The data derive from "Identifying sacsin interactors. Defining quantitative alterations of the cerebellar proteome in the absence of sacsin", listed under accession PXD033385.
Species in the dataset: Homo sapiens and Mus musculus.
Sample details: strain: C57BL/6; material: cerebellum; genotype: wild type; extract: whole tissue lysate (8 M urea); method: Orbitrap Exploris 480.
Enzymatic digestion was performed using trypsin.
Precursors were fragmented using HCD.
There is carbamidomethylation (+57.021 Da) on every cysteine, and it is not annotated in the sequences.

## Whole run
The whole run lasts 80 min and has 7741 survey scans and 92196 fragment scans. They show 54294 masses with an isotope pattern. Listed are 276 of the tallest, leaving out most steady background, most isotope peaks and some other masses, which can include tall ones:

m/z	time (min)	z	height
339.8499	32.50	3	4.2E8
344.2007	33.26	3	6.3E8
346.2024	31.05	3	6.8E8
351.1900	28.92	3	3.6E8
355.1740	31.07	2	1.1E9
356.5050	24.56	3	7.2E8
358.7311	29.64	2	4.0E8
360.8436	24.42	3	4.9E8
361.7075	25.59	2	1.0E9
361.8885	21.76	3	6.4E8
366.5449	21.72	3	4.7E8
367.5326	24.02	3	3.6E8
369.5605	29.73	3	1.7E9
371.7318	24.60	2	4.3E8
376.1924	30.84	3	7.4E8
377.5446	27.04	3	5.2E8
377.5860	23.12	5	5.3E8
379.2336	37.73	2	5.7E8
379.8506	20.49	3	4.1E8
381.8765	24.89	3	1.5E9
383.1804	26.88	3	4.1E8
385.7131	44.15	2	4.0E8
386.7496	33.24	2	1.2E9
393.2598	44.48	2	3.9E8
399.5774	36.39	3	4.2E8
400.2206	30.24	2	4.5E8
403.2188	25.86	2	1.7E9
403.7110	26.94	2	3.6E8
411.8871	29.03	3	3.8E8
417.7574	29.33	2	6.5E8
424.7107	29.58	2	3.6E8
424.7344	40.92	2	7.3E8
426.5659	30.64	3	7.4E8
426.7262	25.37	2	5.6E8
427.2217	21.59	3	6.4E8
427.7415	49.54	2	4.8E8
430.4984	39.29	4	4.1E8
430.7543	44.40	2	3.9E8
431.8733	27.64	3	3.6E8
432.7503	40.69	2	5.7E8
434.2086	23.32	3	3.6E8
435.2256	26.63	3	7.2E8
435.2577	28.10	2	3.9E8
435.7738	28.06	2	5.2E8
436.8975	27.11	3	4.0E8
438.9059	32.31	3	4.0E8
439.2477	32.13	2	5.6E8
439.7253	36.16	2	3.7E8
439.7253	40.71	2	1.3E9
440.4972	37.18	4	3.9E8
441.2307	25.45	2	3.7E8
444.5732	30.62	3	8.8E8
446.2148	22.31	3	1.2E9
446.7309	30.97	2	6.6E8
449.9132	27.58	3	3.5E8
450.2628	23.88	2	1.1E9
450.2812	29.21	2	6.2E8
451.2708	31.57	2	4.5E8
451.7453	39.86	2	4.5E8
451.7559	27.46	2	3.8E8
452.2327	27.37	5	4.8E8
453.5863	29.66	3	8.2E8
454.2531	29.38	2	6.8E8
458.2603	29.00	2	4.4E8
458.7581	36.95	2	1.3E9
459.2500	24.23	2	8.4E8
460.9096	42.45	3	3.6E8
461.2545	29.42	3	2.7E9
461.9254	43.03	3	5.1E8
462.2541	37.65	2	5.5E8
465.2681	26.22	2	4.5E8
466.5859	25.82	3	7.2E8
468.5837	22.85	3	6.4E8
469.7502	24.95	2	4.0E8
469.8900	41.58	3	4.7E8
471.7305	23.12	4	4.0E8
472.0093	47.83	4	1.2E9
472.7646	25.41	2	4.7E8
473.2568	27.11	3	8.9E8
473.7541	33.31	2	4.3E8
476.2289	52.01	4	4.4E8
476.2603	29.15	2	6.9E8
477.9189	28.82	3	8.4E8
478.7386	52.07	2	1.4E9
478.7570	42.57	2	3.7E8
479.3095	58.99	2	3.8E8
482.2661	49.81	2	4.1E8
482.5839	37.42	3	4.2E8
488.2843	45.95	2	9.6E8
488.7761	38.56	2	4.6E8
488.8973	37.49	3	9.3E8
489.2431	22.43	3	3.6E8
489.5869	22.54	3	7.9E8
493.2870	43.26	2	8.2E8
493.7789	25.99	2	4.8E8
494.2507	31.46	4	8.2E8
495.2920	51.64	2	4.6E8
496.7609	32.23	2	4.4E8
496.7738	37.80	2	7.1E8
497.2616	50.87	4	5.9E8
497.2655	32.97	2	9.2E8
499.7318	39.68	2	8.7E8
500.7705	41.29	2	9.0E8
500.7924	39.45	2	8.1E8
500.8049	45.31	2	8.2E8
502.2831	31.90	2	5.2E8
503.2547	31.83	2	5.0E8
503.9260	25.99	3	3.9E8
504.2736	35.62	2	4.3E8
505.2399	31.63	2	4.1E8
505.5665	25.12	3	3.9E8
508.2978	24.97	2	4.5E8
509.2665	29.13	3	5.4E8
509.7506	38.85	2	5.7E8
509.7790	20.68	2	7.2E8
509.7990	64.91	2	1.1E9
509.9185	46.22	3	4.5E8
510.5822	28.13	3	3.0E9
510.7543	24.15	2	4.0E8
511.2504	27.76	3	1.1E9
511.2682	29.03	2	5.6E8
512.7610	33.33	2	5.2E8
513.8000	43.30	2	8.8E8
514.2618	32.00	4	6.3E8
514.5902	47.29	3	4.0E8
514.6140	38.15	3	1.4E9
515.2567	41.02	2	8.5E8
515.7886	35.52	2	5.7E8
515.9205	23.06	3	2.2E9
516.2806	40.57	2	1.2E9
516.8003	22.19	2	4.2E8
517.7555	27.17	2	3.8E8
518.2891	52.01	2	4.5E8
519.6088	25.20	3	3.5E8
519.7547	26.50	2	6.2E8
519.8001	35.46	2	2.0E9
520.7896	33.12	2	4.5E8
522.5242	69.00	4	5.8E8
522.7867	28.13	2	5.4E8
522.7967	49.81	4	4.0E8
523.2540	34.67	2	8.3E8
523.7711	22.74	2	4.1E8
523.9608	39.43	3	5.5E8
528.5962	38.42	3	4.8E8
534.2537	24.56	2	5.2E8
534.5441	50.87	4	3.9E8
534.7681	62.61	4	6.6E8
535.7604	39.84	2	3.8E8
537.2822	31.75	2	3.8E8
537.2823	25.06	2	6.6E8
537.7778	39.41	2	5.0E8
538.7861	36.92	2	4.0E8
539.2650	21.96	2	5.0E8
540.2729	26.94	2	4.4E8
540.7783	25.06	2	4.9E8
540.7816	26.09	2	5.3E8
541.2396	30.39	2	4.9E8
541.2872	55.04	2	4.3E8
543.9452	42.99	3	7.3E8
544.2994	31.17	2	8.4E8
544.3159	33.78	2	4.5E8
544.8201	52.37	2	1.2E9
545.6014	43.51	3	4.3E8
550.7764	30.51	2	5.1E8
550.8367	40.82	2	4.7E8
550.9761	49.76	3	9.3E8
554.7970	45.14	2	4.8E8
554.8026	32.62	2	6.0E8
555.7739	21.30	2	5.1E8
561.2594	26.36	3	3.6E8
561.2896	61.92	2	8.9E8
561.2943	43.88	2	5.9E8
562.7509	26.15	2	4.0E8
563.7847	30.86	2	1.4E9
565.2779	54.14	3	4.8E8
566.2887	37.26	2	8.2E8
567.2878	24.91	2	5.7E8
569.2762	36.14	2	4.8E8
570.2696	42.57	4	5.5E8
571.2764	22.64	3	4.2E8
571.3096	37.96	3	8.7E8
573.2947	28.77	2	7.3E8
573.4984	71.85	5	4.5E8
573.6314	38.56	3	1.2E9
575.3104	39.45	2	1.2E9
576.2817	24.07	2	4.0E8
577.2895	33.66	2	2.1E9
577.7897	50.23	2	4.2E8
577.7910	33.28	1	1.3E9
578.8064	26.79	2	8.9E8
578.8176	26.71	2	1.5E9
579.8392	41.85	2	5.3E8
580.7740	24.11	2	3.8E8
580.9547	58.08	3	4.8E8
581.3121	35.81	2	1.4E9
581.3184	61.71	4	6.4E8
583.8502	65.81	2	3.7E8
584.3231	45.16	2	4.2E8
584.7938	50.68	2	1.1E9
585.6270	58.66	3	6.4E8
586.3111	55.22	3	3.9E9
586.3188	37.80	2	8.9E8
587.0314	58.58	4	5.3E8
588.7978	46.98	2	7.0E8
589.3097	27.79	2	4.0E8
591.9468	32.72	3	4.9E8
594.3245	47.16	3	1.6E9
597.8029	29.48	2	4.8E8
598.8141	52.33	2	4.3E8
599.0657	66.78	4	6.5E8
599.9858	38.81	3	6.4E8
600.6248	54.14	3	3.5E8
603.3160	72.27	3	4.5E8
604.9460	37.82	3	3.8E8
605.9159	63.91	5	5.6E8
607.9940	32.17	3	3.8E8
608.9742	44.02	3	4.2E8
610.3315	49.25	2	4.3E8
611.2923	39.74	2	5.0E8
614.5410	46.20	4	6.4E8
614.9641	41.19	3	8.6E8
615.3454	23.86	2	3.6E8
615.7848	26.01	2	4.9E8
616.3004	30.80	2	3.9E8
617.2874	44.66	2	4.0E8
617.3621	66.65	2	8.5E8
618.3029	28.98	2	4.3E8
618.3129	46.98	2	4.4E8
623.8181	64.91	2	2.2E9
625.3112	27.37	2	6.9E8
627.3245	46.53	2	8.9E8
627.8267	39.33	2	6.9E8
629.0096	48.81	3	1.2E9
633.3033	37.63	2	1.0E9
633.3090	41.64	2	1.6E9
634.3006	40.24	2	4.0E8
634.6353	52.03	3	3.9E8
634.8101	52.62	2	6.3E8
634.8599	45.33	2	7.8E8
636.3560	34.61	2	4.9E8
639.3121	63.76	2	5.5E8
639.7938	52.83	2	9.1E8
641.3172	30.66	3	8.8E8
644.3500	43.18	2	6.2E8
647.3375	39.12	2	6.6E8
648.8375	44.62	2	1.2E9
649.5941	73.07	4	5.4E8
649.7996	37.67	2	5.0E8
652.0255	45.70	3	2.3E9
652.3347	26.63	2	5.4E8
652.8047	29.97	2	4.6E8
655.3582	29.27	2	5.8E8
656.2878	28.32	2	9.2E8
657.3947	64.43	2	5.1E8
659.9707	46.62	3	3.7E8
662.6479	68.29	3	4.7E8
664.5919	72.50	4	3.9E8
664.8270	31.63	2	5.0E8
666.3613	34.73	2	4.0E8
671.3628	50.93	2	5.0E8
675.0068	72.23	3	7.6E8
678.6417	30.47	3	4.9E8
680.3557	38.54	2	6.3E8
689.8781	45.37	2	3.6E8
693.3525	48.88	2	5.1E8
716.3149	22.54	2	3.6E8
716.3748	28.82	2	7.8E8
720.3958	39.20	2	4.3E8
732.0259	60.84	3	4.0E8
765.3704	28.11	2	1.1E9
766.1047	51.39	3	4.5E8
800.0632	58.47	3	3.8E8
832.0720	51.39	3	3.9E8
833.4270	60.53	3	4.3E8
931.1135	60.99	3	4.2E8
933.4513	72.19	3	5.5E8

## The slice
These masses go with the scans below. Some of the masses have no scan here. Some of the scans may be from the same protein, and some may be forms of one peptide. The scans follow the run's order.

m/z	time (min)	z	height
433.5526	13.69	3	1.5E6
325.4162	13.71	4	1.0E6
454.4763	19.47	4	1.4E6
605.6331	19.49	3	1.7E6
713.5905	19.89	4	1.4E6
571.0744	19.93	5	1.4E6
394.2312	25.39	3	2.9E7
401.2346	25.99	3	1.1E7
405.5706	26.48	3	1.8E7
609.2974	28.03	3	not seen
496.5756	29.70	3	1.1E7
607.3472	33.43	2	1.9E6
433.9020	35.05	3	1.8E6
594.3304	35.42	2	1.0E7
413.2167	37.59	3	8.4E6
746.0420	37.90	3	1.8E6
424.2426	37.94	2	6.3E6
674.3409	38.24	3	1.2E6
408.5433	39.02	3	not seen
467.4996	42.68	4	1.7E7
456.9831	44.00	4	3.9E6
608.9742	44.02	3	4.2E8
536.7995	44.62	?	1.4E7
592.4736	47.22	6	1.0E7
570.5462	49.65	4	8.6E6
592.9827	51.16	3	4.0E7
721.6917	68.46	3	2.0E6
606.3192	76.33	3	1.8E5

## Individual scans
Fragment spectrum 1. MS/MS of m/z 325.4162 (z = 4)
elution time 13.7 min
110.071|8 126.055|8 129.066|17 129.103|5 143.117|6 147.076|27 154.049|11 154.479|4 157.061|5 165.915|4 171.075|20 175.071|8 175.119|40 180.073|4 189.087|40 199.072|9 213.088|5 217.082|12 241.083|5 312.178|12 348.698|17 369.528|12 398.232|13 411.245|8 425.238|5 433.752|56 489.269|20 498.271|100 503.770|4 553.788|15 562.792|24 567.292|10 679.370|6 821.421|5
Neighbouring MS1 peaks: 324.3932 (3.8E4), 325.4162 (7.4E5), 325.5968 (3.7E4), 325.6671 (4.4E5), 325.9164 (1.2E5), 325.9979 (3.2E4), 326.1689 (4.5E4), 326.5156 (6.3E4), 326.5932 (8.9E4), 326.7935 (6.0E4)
Interpreted peaks: 175.119 = y1, 312.178 = y2, 411.245 = y3, 348.698 = y5(2+), 398.232 = y6(2+), 433.752 = y7(2+), 498.271 = y8(2+), 562.792 = y9(2+), 175.071 = b2, 425.238 = y7-NH3(2+), 489.269 = y8-H2O(2+), 553.788 = y9-H2O(2+), 157.061 = b2-H2O, 147.076 = a2, 189.087 = internal SE-CO, 199.072 = internal SE-H2O, 217.082 = internal SE, 110.071 = Imm-H
Top hit: SSEEAVREVHR
Conf.: 99%

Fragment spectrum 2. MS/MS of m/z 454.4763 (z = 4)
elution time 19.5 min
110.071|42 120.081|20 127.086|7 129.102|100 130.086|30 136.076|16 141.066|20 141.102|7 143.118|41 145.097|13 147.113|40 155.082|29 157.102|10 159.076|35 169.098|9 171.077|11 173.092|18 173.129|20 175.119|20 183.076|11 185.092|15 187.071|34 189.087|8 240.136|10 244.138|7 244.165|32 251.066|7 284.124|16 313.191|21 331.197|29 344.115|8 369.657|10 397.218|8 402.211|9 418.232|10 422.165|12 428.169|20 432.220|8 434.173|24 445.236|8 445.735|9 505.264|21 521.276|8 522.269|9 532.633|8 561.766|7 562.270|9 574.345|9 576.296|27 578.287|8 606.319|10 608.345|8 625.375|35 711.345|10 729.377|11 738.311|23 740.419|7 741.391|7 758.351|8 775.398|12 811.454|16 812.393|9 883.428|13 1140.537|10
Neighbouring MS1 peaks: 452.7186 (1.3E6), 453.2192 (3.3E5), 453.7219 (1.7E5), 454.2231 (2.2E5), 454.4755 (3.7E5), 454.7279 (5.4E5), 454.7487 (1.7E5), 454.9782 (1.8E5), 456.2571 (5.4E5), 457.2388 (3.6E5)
Interpreted peaks: 147.113 = y1, 331.197 = y3, 418.232 = y4, 505.264 = y5, 576.296 = y6, 187.071 = b2, 812.393 = b8, 1140.537 = b12, 129.102 = y1-H2O, 130.086 = y1-NH3, 313.191 = y3-H2O, 729.377 = y8-NH3, 561.766 = b12-H2O(2+), 159.076 = a2, 284.124 = internal PGE, 562.270 = b12-H2O(2+) isotope
Top hit: GEATAERPGEAAVASSPSK
Conf.: 90%

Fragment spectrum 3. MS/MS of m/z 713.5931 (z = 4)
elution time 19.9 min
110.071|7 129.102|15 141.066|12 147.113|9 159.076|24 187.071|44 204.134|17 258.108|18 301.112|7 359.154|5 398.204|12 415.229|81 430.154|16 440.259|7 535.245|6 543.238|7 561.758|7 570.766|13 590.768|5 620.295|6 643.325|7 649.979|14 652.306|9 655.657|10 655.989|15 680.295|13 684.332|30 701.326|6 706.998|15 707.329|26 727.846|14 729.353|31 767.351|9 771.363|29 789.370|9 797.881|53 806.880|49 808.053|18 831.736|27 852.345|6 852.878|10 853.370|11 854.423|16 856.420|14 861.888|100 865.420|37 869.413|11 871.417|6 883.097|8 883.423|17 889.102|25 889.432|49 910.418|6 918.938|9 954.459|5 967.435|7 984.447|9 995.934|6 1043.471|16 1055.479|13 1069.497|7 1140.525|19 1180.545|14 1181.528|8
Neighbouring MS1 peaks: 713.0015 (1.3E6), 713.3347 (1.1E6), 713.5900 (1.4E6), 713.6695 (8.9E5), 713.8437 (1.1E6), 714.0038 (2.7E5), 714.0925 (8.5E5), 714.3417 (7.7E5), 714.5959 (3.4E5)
Interpreted peaks: 147.113 = y1, 440.259 = y4, 684.332 = y6, 187.071 = b2, 258.108 = b3, 359.154 = b4, 869.413 = b9, 1069.497 = b11, 535.245 = b11(2+), 1140.525 = b12, 570.766 = b12(2+), 620.295 = b13(2+), 129.102 = y1-H2O, 797.881 = y16-NH3(2+), 561.758 = b12-H2O(2+), 159.076 = a2, 430.154 = internal GQEN[+0.9840], 110.071 = Imm-H
Top hit: GEATAERPGEAAVASSPSKANGQEN[+0.9840]GHVK isolated at M+1
Conf.: 85%

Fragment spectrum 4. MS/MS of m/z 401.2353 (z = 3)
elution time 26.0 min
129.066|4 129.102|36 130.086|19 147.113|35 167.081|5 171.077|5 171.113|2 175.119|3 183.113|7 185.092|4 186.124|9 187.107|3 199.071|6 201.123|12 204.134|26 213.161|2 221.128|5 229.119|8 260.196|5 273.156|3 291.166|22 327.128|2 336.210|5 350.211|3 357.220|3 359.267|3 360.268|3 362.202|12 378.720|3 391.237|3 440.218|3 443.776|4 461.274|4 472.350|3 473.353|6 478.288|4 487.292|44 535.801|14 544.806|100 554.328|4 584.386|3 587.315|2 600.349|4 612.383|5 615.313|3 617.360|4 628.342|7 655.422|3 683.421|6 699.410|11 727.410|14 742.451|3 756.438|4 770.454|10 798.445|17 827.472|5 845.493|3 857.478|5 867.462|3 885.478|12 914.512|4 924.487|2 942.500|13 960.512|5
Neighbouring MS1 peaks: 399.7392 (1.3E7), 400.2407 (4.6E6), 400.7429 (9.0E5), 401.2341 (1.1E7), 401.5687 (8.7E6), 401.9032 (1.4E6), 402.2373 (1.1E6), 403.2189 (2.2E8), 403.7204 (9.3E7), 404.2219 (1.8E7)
Interpreted peaks: 147.113 = y1, 204.134 = y2, 291.166 = y3, 362.202 = y4, 461.274 = y5, 617.360 = y7, 443.776 = y9(2+), 487.292 = y10(2+), 544.806 = y11(2+), 229.119 = b2, 129.102 = y1-H2O, 130.086 = y1-NH3, 186.124 = y2-H2O, 187.107 = y2-NH3, 273.156 = y3-H2O, 756.438 = y8-NH3, 378.720 = y8-NH3(2+), 478.288 = y10-H2O(2+), 535.801 = y11-H2O(2+), 201.123 = a2, 171.113 = internal VA
Top hit: IDSIRGVVASGK
Conf.: 99%

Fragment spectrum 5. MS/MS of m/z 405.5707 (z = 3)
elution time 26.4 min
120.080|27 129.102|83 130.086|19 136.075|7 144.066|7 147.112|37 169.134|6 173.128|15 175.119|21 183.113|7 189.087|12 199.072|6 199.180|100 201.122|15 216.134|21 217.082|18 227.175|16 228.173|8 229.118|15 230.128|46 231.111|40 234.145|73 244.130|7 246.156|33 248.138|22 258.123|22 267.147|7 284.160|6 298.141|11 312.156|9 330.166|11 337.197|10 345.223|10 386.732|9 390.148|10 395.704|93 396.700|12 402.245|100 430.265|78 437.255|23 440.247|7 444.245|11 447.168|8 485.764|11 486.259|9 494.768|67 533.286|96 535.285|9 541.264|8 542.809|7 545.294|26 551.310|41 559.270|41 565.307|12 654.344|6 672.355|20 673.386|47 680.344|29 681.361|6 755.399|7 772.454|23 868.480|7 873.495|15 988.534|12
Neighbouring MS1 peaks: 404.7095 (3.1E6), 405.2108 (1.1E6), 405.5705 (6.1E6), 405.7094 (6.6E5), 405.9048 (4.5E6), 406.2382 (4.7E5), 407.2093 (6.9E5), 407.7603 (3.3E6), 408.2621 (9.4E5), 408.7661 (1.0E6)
Interpreted peaks: 147.112 = y1, 234.145 = y2, 430.265 = y4, 545.294 = y5, 673.386 = y6, 337.197 = y6(2+), 772.454 = y7, 386.732 = y7(2+), 873.495 = y8, 437.255 = y8(2+), 988.534 = y9, 494.768 = y9(2+), 551.310 = y10(2+), 227.175 = b2, 129.102 = y1-H2O, 130.086 = y1-NH3, 216.134 = y2-H2O, 485.764 = y9-H2O(2+), 486.259 = y9-NH3(2+), 199.180 = a2, 173.128 = internal TV-CO, 183.113 = internal TV-H2O, 189.087 = internal DT-CO, 199.072 = internal DT-H2O, 201.122 = internal TV, 217.082 = internal DT, 229.118 = internal ID, 244.130 = internal KD, 284.160 = internal PVS, 312.156 = internal DPV, 330.166 = internal IDT, 440.247 = internal VKDP, 444.245 = internal DTVK
Top hit: LIDTVKDPVSK
Conf.: 99%

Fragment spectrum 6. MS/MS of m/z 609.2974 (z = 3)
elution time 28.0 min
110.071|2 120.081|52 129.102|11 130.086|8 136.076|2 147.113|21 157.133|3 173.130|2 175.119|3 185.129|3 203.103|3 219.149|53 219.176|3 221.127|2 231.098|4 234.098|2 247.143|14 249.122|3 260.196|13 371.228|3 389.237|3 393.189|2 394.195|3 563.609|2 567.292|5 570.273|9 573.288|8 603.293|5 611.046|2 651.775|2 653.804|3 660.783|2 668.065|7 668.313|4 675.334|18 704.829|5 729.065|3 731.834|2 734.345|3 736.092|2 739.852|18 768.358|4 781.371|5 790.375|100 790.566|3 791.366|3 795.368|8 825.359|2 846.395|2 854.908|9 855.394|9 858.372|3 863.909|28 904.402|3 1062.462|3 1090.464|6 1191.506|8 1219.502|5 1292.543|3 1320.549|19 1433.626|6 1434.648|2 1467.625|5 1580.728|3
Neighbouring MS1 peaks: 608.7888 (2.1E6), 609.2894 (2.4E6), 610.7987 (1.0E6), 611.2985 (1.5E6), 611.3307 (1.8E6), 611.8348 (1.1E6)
Interpreted peaks: 147.113 = y1, 260.196 = y2, 389.237 = y3, 567.292 = y10(2+), 675.334 = y12(2+), 739.852 = y13(2+), 790.375 = y14(2+), 863.909 = y15(2+), 247.143 = b2, 129.102 = y1-H2O, 130.086 = y1-NH3, 371.228 = y3-H2O, 781.371 = y14-H2O(2+), 854.908 = y15-H2O(2+), 855.394 = y15-NH3(2+), 219.149 = a2, 603.293 = parent-H2O(3+), 203.103 = internal TE-CO, 221.127 = internal FT-CO, 231.098 = internal TE, 249.122 = internal FT, 120.081 = Imm-F
Top hit: VFTESEERTASAEEIK
Conf.: 99%

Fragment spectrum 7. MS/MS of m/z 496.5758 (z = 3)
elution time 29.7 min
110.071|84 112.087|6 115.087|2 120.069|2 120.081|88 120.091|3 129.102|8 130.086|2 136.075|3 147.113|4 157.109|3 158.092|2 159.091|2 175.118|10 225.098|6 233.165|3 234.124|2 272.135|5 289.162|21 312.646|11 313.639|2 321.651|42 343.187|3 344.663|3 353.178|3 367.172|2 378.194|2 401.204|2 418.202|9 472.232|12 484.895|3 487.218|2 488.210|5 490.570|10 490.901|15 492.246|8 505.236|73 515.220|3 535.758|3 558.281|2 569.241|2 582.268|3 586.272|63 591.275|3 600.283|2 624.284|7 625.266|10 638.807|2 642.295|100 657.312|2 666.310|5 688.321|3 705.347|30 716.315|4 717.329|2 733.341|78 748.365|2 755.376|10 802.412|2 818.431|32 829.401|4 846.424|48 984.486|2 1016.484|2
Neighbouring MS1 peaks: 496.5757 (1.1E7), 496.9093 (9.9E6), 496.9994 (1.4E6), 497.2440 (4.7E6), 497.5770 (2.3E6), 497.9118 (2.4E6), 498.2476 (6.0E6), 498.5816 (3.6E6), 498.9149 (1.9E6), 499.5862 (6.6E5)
Interpreted peaks: 175.118 = y1, 289.162 = y2, 418.202 = y3, 505.236 = y4, 642.295 = y5, 321.651 = y5(2+), 755.376 = y6, 378.194 = y6(2+), 1016.484 = y8, 666.310 = y10(2+), 343.187 = b2, 472.232 = b3, 586.272 = b4, 733.341 = b5, 367.172 = b5(2+), 846.424 = b6, 492.246 = b7(2+), 535.758 = b8(2+), 600.283 = b9(2+), 157.109 = y1-H2O, 158.092 = y1-NH3, 272.135 = y2-NH3, 488.210 = y4-NH3, 624.284 = y5-H2O, 625.266 = y5-NH3, 312.646 = y5-H2O(2+), 569.241 = b4-NH3, 716.315 = b5-NH3, 829.401 = b6-NH3, 591.275 = b9-H2O(2+), 558.281 = a4, 705.347 = a5, 818.431 = a6, 490.570 = parent-H2O(3+), 490.901 = parent-NH3(3+), 225.098 = internal HS, 110.071 = Imm-H, 112.087 = Imm-R-NH3, 120.081 = Imm-F, 159.091 = Imm-W
Top hit: RWENFIHSENR
Conf.: 99%

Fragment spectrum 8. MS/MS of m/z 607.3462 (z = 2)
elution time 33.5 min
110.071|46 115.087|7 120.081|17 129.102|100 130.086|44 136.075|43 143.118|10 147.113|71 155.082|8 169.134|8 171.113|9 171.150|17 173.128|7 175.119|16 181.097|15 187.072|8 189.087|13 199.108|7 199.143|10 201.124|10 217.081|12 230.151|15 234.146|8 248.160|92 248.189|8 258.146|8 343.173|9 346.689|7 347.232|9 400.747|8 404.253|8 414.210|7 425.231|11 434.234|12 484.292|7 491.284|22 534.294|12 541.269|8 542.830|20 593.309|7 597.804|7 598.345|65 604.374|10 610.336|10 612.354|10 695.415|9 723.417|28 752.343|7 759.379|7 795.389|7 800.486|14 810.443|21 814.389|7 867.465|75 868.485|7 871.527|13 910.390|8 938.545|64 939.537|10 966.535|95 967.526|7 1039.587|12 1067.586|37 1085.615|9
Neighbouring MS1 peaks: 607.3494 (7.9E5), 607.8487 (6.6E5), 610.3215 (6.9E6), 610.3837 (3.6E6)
Interpreted peaks: 147.113 = y1, 248.160 = y2, 347.232 = y3, 404.253 = y4, 491.284 = y5, 604.374 = y6, 800.486 = y8, 400.747 = y8(2+), 871.527 = y9, 542.830 = y11(2+), 187.072 = b2, 343.173 = b3, 414.210 = b4, 610.336 = b6, 723.417 = b7, 810.443 = b8, 867.465 = b9, 434.234 = b9(2+), 966.535 = b10, 1067.586 = b11, 534.294 = b11(2+), 129.102 = y1-H2O, 130.086 = y1-NH3, 230.151 = y2-H2O, 593.309 = b6-NH3, 425.231 = b9-H2O(2+), 938.545 = a10, 1039.587 = a11, 598.345 = parent-H2O(2+), 173.128 = internal IS-CO, 201.124 = internal IS, 258.146 = internal ISG
Top hit: EGRAPVISGVTK
Conf.: 99%

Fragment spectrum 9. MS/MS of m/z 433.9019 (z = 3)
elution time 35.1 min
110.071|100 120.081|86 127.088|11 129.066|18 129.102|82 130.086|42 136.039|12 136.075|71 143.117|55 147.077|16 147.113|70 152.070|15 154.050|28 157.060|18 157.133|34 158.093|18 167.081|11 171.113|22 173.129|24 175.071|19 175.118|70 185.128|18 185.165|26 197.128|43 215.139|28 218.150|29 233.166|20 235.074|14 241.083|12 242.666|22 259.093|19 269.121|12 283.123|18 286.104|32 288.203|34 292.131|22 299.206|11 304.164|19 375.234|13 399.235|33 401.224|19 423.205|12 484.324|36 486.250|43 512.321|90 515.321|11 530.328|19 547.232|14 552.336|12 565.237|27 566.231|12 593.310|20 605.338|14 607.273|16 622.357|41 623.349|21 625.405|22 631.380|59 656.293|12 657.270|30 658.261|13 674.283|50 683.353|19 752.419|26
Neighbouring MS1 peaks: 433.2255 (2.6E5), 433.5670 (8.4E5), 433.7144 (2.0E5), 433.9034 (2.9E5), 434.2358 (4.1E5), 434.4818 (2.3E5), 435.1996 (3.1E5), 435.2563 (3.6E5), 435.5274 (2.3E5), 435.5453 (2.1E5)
Interpreted peaks: -
Top hit: unassigned

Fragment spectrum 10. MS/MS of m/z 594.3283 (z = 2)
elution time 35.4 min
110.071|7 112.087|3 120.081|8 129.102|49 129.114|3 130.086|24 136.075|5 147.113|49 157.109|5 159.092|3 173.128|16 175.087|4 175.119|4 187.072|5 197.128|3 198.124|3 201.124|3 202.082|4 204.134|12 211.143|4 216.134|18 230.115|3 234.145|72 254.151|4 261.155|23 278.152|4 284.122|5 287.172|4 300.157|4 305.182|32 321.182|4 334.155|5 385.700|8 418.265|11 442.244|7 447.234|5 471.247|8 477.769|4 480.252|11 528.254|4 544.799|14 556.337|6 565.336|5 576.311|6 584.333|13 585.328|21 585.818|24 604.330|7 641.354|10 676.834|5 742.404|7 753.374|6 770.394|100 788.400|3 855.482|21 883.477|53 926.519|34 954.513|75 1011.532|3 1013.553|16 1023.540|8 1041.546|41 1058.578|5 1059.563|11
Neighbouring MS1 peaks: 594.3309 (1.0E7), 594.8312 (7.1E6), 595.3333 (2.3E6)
Interpreted peaks: 147.113 = y1, 234.145 = y2, 305.182 = y3, 418.265 = y4, 604.330 = y6, 471.247 = b3, 584.333 = b4, 641.354 = b5, 321.182 = b5(2+), 770.394 = b6, 385.700 = b6(2+), 883.477 = b7, 442.244 = b7(2+), 954.513 = b8, 1041.546 = b9, 129.102 = y1-H2O, 130.086 = y1-NH3, 216.134 = y2-H2O, 287.172 = y3-H2O, 753.374 = b6-NH3, 1023.540 = b9-H2O, 129.114 = a1, 556.337 = a4, 855.482 = a7, 926.519 = a8, 1013.553 = a9, 585.328 = parent-H2O(2+), 585.818 = parent-NH3(2+), 187.072 = internal GE, 300.157 = internal IGE, 112.087 = Imm-R-NH3, 159.092 = Imm-W
Top hit: RWQIGEIASK
Conf.: 99%

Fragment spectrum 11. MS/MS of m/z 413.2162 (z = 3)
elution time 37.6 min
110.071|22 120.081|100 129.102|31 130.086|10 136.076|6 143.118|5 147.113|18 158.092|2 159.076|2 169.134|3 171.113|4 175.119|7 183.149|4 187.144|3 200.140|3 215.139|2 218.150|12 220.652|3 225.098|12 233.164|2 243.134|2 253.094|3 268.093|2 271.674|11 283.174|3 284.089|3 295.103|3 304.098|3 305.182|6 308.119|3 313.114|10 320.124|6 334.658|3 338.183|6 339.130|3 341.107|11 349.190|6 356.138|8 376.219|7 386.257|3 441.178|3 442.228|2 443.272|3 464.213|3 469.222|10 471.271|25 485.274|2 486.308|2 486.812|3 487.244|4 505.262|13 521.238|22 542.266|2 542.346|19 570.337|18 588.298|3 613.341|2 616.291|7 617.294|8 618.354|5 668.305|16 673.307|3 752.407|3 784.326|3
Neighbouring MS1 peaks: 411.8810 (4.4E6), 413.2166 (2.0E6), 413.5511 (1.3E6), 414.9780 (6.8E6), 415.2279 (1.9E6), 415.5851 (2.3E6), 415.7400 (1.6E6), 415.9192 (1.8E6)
Interpreted peaks: 147.113 = y1, 218.150 = y2, 349.190 = y3, 464.213 = y4, 521.238 = y5, 668.305 = y6, 334.658 = y6(2+), 471.271 = b5, 570.337 = b6, 129.102 = y1-H2O, 130.086 = y1-NH3, 200.140 = y2-H2O, 443.272 = a5, 143.118 = internal GI-CO, 171.113 = internal GI, 304.098 = internal GDM, 320.124 = internal FGD, 120.081 = Imm-F
Top hit: SRGIGVFGDMAK
Conf.: 99%

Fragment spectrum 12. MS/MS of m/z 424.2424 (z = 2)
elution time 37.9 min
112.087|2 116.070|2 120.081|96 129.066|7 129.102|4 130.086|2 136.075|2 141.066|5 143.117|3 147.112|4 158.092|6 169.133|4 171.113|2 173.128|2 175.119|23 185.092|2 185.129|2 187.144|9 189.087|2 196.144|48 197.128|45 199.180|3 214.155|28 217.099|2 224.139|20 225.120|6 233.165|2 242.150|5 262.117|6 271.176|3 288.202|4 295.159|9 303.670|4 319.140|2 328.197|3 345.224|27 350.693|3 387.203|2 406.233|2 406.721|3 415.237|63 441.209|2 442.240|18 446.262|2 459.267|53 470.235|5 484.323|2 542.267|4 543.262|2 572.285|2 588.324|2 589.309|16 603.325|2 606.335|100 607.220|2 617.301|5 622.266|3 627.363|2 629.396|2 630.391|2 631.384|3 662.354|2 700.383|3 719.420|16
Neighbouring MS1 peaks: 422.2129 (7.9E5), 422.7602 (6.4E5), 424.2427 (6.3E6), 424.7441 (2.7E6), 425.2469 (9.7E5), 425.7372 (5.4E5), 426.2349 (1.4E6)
Interpreted peaks: 175.119 = y1, 288.202 = y2, 345.224 = y3, 459.267 = y4, 606.335 = y5, 303.670 = y5(2+), 719.420 = y6, 242.150 = b2, 158.092 = y1-NH3, 271.176 = y2-NH3, 328.197 = y3-NH3, 442.240 = y4-NH3, 589.309 = y5-NH3, 295.159 = y5-NH3(2+), 224.139 = b2-H2O, 225.120 = b2-NH3, 542.267 = b5-H2O, 214.155 = a2, 415.237 = parent-H2O(2+), 143.117 = internal GL-CO, 171.113 = internal GL, 262.117 = internal FN, 319.140 = internal FNG, 112.087 = Imm-R-NH3, 120.081 = Imm-F
Top hit: QLFNGLR
Conf.: 99%

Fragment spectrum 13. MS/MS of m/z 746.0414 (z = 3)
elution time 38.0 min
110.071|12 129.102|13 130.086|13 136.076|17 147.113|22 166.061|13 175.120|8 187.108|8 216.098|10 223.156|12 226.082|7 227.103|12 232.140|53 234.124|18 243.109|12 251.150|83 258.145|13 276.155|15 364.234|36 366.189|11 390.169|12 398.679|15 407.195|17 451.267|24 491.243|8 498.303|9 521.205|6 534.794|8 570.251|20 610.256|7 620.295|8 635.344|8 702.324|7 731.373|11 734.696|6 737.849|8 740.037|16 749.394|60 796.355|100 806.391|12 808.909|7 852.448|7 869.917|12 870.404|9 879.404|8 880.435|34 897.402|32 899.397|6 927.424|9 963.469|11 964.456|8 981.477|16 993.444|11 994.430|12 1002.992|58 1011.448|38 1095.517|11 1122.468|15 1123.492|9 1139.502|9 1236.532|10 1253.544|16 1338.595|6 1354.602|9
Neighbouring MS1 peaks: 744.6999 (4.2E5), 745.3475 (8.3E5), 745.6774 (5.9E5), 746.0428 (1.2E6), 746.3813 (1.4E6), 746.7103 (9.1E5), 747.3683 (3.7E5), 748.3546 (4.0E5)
Interpreted peaks: 175.120 = y1, 232.140 = y2, 620.295 = y6, 806.391 = y7, 869.917 = y15(2+), 927.424 = y16(2+), 498.303 = b4, 534.794 = b9(2+), 808.909 = b13(2+), 1002.992 = b17(2+), 740.037 = parent-H2O(3+), 136.076 = Imm-Y
Top hit: LIRDGERVEAYQWSVSDGR
Conf.: 90%
Looks chimeric with: LHISPSNMTNQNTPEYMEK/3 at m/z 745.34, with 147.113 = y1, 251.150 = b2, 276.155 = y2, 364.234 = b3, 407.195 = y3, 451.267 = b4, 749.394 = b7, 796.355 = y6, 880.435 = b8, 897.402 = y7, 981.477 = b9, 1011.448 = y8, 1139.502 = y9, 1253.544 = y10, 1354.602 = y11

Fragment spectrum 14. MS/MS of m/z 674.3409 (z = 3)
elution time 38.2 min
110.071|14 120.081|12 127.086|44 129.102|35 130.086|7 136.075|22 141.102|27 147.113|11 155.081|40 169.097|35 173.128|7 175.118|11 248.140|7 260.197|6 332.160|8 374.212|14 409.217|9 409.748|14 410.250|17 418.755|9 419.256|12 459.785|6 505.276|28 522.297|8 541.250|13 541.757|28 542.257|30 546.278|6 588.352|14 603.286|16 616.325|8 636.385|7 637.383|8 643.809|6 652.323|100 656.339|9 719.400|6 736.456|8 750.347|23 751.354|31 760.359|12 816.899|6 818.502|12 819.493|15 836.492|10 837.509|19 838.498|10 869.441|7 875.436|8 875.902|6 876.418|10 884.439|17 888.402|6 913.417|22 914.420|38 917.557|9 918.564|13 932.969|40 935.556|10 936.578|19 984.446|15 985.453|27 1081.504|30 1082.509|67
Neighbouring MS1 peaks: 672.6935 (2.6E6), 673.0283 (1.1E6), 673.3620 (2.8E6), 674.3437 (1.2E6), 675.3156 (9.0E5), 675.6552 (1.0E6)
Interpreted peaks: 147.113 = y1, 588.352 = y5, 719.400 = y6, 760.359 = y14(2+), 816.899 = y15(2+), 129.102 = y1-H2O, 130.086 = y1-NH3, 643.809 = y12-H2O(2+), 751.354 = y14-H2O(2+), 248.140 = a2, 120.081 = Imm-F
Top hit: QFIISQGPNTSEMPTSRK
Conf.: 75%

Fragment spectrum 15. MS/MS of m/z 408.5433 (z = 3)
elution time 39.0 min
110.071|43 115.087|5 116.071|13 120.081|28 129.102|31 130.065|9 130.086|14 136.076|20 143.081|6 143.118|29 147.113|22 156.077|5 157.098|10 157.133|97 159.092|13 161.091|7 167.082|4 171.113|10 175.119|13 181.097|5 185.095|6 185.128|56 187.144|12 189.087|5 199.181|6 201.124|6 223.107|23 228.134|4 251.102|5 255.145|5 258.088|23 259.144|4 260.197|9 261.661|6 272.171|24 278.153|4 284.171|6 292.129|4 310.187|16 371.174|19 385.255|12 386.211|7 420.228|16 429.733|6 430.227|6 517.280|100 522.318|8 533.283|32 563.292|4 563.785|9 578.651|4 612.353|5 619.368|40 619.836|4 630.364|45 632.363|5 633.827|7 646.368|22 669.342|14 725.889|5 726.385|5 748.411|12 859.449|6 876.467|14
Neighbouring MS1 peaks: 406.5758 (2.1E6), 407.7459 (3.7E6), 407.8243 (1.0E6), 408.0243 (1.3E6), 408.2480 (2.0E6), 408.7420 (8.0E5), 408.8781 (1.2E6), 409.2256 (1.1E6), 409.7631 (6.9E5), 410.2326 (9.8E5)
Interpreted peaks: 175.119 = y1, 272.171 = y2, 385.255 = y3, 522.318 = y4, 261.661 = y4(2+), 619.368 = y5, 310.187 = y5(2+), 748.411 = y6, 876.467 = y7, 563.785 = y9(2+), 255.145 = y2-NH3, 859.449 = y7-NH3, 429.733 = y7-H2O(2+), 430.227 = y7-NH3(2+), 167.082 = b2-H2O, 157.098 = a2, 110.071 = Imm-H, 136.076 = Imm-Y
Top hit: PSYQEPHLPR
Conf.: 99%

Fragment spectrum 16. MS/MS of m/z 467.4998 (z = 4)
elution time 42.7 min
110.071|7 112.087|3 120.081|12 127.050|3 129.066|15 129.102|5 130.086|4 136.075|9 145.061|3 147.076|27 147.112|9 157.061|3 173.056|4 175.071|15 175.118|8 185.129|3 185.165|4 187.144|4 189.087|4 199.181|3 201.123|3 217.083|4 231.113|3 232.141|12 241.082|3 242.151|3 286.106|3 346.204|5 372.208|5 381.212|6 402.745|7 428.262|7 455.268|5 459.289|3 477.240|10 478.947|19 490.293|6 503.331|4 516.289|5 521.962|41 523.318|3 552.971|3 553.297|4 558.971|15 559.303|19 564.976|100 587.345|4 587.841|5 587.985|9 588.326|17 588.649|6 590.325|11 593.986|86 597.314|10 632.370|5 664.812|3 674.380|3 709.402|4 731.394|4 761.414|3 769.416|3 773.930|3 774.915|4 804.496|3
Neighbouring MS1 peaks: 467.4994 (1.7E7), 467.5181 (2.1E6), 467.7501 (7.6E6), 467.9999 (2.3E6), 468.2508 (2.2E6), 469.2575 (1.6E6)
Interpreted peaks: 175.118 = y1, 232.141 = y2, 587.345 = y5, 490.293 = y8(2+), 455.268 = y11(3+), 478.947 = y12(3+), 521.962 = y13(3+), 564.976 = y14(3+), 593.986 = y15(3+), 175.071 = b2, 709.402 = y12-NH3(2+), 773.930 = y13-NH3(2+), 157.061 = b2-H2O, 286.106 = b3-H2O, 147.076 = a2, 189.087 = internal SE-CO, 217.083 = internal SE, 110.071 = Imm-H, 112.087 = Imm-R-NH3
Top hit: SSEEAVREVHRLIEGR
Conf.: 99%

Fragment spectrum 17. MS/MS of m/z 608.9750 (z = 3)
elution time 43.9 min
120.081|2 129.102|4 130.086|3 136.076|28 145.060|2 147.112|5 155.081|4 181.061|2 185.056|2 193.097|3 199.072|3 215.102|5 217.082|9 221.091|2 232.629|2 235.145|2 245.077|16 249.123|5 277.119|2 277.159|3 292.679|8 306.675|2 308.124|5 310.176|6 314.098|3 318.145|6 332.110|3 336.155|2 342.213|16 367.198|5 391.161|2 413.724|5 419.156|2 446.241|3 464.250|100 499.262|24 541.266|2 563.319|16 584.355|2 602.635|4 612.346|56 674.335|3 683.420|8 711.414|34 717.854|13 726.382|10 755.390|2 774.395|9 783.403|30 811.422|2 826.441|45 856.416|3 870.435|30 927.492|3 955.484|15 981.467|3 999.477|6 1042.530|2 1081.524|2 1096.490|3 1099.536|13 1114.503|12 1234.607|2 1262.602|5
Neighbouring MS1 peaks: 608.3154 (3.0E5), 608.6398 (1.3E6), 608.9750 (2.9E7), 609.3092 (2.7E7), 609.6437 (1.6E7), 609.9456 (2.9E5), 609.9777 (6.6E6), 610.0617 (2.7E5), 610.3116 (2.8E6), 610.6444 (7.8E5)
Interpreted peaks: 147.112 = y1, 310.176 = y2, 367.198 = y3, 464.250 = y4, 232.629 = y4(2+), 563.319 = y5, 726.382 = y6, 783.403 = y7, 870.435 = y8, 999.477 = y9, 1114.503 = y10, 499.262 = b5, 612.346 = b6, 306.675 = b6(2+), 711.414 = b7, 826.441 = b8, 413.724 = b8(2+), 955.484 = b9, 1099.536 = b11, 1262.602 = b12, 129.102 = y1-H2O, 130.086 = y1-NH3, 446.241 = y4-H2O, 981.467 = y9-H2O, 1096.490 = y10-H2O, 1081.524 = b11-H2O, 541.266 = b11-H2O(2+), 584.355 = a6, 683.420 = a7, 927.492 = a9, 1234.607 = a12, 145.060 = internal SG, 155.081 = internal PG, 193.097 = internal GY-CO, 199.072 = internal ES-H2O, 215.102 = internal VD, 217.082 = internal ES, 221.091 = internal GY, 245.077 = internal DE, 308.124 = internal SGY, 314.098 = internal DES-H2O, 318.145 = internal PGY, 332.110 = internal DES, 136.076 = Imm-Y
Top hit: AGRVDLVDESGYVPGYK
Conf.: 99%

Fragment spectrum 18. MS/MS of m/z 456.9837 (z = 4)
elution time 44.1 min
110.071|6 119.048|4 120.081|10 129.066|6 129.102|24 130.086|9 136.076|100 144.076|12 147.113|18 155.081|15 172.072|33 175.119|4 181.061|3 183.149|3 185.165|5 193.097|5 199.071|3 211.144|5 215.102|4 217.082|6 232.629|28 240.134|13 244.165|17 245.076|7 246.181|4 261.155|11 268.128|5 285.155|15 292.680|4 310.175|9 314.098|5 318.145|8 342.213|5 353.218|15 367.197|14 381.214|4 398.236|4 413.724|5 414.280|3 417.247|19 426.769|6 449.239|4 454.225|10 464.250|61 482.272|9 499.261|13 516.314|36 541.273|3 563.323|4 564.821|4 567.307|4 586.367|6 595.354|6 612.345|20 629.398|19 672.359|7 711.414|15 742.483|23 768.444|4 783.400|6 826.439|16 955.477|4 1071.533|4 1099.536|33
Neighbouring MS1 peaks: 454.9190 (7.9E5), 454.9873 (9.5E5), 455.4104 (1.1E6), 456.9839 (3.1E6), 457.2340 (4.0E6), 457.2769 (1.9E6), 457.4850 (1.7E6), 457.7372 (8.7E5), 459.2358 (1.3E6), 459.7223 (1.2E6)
The same neutral mass as scan 17, at another charge and at about the same time. The peaks in common include scan 17's b11, y1, y2, y3, y4, y4(2+), y5 and y7.
Interpreted peaks: 147.113 = y1, 310.175 = y2, 367.197 = y3, 464.250 = y4, 232.629 = y4(2+), 563.323 = y5, 783.400 = y7, 129.066 = b2, 499.261 = b5, 612.345 = b6, 711.414 = b7, 826.439 = b8, 413.724 = b8(2+), 955.477 = b9, 1099.536 = b11, 129.102 = y1-H2O, 130.086 = y1-NH3, 155.081 = internal PG, 199.071 = internal ES-H2O, 215.102 = internal VD, 217.082 = internal ES, 245.076 = internal DE, 318.145 = internal PGY, 136.076 = Imm-Y
Top hit: AGRVDLVDESGYVPGYK
Conf.: 99%

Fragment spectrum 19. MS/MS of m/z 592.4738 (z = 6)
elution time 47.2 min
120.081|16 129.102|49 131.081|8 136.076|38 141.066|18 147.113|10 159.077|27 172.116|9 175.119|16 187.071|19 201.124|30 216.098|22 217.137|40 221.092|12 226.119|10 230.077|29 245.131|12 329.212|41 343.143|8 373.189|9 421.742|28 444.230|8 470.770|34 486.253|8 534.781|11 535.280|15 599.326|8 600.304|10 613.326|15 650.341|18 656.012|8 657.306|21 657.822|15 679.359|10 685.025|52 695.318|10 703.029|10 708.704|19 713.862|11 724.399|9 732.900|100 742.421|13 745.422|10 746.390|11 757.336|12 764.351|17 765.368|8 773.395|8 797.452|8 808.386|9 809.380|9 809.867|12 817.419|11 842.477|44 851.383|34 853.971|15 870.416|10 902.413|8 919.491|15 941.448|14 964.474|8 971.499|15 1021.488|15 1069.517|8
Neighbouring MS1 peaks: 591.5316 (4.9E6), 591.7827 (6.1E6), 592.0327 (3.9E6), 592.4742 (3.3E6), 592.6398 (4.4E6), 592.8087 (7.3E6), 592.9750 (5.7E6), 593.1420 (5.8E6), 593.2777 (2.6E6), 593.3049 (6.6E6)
Interpreted peaks: 175.119 = y1, 329.212 = y5(2+), 470.770 = y8(2+), 599.326 = y10(2+), 732.900 = y13(2+), 853.971 = y15(2+), 919.491 = y16(2+), 613.326 = y16(3+), 656.012 = y17(3+), 685.025 = y18(3+), 708.704 = y19(3+), 746.390 = y20(3+), 245.131 = b2, 373.189 = b3, 444.230 = b4, 971.499 = b8, 486.253 = b8(2+), 534.781 = b9(2+), 600.304 = b10(2+), 713.862 = b12(2+), 217.137 = a2, 131.081 = internal AS-CO, 141.066 = internal AS-H2O, 159.077 = internal AS, 187.071 = internal AD, 216.098 = internal SQ, 343.143 = internal PMN
Top hit: MLQALEREPMNLASQMNKPGIQEPADKPTRR
Conf.: 99%

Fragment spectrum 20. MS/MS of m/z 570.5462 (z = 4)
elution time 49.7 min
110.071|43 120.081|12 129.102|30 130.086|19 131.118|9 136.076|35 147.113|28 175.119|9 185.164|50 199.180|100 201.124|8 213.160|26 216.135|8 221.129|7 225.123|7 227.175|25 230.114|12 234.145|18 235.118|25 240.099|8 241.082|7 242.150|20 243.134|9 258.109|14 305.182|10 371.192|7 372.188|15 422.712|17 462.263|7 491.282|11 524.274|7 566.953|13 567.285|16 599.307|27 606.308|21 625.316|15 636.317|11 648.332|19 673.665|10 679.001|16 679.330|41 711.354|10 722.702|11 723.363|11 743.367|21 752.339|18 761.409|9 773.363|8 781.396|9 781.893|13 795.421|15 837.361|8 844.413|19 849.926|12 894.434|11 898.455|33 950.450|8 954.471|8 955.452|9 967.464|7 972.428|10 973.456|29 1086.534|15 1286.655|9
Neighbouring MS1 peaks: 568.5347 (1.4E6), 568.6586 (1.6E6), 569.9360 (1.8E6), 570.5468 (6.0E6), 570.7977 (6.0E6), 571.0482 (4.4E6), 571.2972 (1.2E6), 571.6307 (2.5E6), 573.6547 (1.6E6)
Interpreted peaks: 147.113 = y1, 234.145 = y2, 305.182 = y3, 491.282 = y5, 606.308 = y6, 743.367 = y7, 372.188 = y7(2+), 844.413 = y8, 422.712 = y8(2+), 973.456 = y9, 1086.534 = y10, 1286.655 = y12, 781.396 = y14(2+), 849.926 = y15(2+), 566.953 = y15(3+), 898.455 = y16(2+), 599.307 = y16(3+), 722.702 = y19(3+), 227.175 = b2, 129.102 = y1-H2O, 130.086 = y1-NH3, 216.135 = y2-H2O, 955.452 = y9-H2O, 199.180 = a2, 201.124 = internal SL, 225.123 = internal LE-H2O, 230.114 = internal QE-CO, 235.118 = internal PH, 240.099 = internal QE-H2O, 242.150 = internal LQ, 243.134 = internal LE, 258.109 = internal QE, 371.192 = internal LQE, 110.071 = Imm-H, 120.081 = Imm-F, 567.285 = y15(3+) isotope, 781.893 = y14(2+) isotope
Top hit: ILQEPHFQSLLETHDSVASK
Conf.: 99%

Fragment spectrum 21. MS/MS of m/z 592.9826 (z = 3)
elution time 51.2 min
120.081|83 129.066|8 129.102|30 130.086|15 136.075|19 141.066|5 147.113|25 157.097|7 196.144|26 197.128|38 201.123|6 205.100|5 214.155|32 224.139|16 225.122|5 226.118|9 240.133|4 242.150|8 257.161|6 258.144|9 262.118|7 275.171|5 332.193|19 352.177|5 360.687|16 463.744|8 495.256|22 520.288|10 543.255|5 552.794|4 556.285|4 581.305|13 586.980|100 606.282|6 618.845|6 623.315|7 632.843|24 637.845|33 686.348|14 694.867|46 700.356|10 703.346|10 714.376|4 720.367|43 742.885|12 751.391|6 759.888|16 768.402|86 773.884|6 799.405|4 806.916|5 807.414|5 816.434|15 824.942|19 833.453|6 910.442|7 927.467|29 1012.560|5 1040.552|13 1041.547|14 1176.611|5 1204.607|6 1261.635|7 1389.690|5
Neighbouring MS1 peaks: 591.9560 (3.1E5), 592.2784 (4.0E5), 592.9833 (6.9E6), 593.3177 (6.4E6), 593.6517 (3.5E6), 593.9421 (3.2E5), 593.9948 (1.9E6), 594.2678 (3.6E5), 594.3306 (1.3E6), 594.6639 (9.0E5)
Interpreted peaks: 147.113 = y1, 275.171 = y2, 332.193 = y3, 495.256 = y4, 623.315 = y5, 720.367 = y6, 360.687 = y6(2+), 833.453 = y7, 552.794 = y9(2+), 637.845 = y11(2+), 694.867 = y12(2+), 768.402 = y13(2+), 824.942 = y14(2+), 242.150 = b2, 129.102 = y1-H2O, 130.086 = y1-NH3, 257.161 = y2-H2O, 258.144 = y2-NH3, 606.282 = y5-NH3, 703.346 = y6-NH3, 352.177 = y6-NH3(2+), 686.348 = y12-NH3(2+), 759.888 = y13-NH3(2+), 224.139 = b2-H2O, 225.122 = b2-NH3, 543.255 = b5-NH3, 927.467 = b8-NH3, 463.744 = b8-H2O(2+), 1040.552 = b9-NH3, 520.288 = b9-H2O(2+), 632.843 = b11-H2O(2+), 714.376 = b12-H2O(2+), 742.885 = b13-H2O(2+), 806.916 = b14-H2O(2+), 807.414 = b14-NH3(2+), 214.155 = a2, 586.980 = parent-H2O(3+), 226.118 = internal PQ, 262.118 = internal FN, 120.081 = Imm-F, 136.075 = Imm-Y, 1041.547 = b9-NH3 isotope
Top hit: QLFNGLRDLPQYGQK
Conf.: 99%

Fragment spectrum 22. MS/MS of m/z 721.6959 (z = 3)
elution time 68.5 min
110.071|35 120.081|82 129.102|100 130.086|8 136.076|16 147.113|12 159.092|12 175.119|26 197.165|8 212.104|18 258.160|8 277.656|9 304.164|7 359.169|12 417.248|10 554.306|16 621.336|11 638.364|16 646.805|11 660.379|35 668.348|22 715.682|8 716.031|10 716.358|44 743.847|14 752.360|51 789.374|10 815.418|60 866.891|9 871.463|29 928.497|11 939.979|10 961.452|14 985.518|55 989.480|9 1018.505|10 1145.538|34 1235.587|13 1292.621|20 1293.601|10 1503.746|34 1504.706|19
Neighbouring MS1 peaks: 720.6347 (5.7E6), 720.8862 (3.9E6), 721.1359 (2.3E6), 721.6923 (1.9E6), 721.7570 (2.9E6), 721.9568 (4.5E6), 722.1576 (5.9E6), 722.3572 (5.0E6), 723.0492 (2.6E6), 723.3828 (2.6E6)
Interpreted peaks: 175.119 = y1, 304.164 = y2, 417.248 = y3, 554.306 = y4, 277.656 = y4(2+), 668.348 = y5, 815.418 = y6, 928.497 = y7, 985.518 = y8, 1145.538 = y9, 1292.621 = y10, 646.805 = y10(2+), 1503.746 = y12, 752.360 = y12(2+), 961.452 = y16(2+), 660.379 = b6, 871.463 = b8, 1235.587 = b11, 743.847 = y12-NH3(2+), 715.682 = parent-H2O(3+), 716.031 = parent-NH3(3+), 212.104 = internal PN, 359.169 = internal PNF, 110.071 = Imm-H, 120.081 = Imm-F
Top hit: KLMSSLPNFCGIFNHLER
Conf.: 99%

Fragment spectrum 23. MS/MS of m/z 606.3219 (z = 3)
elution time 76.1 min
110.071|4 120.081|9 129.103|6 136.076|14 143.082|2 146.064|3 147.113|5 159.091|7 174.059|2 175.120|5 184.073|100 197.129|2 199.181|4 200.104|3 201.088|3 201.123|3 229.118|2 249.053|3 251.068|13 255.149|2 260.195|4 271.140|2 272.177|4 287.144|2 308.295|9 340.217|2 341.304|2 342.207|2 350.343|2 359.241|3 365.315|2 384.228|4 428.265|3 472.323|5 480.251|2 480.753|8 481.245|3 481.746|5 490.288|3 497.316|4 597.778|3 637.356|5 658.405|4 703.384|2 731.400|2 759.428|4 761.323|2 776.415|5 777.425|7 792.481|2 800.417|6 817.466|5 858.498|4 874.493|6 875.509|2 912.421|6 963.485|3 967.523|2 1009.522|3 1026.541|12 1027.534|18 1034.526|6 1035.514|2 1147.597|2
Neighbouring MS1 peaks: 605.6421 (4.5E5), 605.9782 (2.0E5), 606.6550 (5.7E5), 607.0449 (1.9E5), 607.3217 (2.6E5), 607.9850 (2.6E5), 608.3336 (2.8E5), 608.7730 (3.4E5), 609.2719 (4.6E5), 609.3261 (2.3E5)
Interpreted peaks: 147.113 = y1, 260.195 = y2, 490.288 = y4, 637.356 = y5, 800.417 = y6, 963.485 = y7, 1034.526 = y8, 1147.597 = y9, 174.059 = b1, 287.144 = b2, 129.103 = y1-H2O, 146.064 = a1, 120.081 = Imm-F, 136.076 = Imm-Y
Top hit: [+42.0106]-MIAAQLLAYYFTELK
Conf.: 99%

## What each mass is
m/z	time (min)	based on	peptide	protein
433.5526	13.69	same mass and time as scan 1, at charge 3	SSEEAVREVHR	Tppp
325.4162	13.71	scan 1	SSEEAVREVHR	Tppp
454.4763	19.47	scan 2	GEATAERPGEAAVASSPSK	Marcks
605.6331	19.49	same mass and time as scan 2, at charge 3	GEATAERPGEAAVASSPSK	Marcks
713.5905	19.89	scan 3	GEATAERPGEAAVASSPSKANGQEN[+0.9840]GHVK isolated at M+1	Marcks
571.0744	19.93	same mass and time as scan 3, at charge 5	GEATAERPGEAAVASSPSKANGQEN[+0.9840]GHVK isolated at M+1	Marcks
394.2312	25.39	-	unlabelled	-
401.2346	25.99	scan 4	IDSIRGVVASGK	Mpp2
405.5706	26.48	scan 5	LIDTVKDPVSK	Csnk2a2
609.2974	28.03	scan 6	VFTESEERTASAEEIK	Plaa
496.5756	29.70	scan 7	RWENFIHSENR	Csnk2a2
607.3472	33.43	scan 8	EGRAPVISGVTK	Tppp
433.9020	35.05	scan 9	unlabelled	-
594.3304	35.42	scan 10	RWQIGEIASK	Scai
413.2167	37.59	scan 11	SRGIGVFGDMAK	Mars1
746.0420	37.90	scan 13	LIRDGERVEAYQWSVSDGR	Plaa
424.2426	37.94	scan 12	QLFNGLR	Scai
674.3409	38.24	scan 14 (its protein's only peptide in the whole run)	QFIISQGPNTSEMPTSRK (uncertain)	Magee1, if the peptide is right (rests on one peptide)
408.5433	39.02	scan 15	PSYQEPHLPR	Mpp2
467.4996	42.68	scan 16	SSEEAVREVHRLIEGR	Tppp
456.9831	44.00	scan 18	AGRVDLVDESGYVPGYK	Tppp
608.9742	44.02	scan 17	AGRVDLVDESGYVPGYK	Tppp
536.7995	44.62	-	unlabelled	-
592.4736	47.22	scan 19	MLQALEREPMNLASQMNKPGIQEPADKPTRR	Scai
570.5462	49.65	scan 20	ILQEPHFQSLLETHDSVASK	Mpp2
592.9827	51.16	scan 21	QLFNGLRDLPQYGQK	Scai
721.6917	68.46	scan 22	KLMSSLPNFCGIFNHLER	Qki
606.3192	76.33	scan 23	[+42.0106]-MIAAQLLAYYFTELK	Hk1 (or a close relative)

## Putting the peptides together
- Scans 1, 8, 16, 17 and 18: 4 peptides of Tubulin polymerization-promoting protein (Tppp, Q7TQD2). These scans cover residues 131-155 and 189-205 of its 218 residues.
- Scans 2 and 3: 2 peptides of Myristoylated alanine-rich C-kinase substrate (Marcks, P26645). These scans cover residues 12-40 of its 309 residues.
- Scans 4, 15 and 20: 3 peptides of MAGUK p55 subfamily member 2 (Mpp2, Q9WV34). These scans cover residues 94-113, 217-226 and 431-442 of its 552 residues.
- Scans 5 and 7: 2 peptides of Casein kinase II subunit alpha' (Csnk2a2, O54833). These scans cover residues 98-108 and 281-291 of its 350 residues.
- Scans 6 and 13: 2 peptides of Phospholipase A-2-activating protein (Plaa, P27612). These scans cover residues 296-311 and 355-373 of its 794 residues.
- Scans 10, 12, 19 and 21: 4 peptides of Protein SCAI (Scai, Q8C8N2). These scans cover residues 71-85, 120-129 and 300-330 of its 606 residues.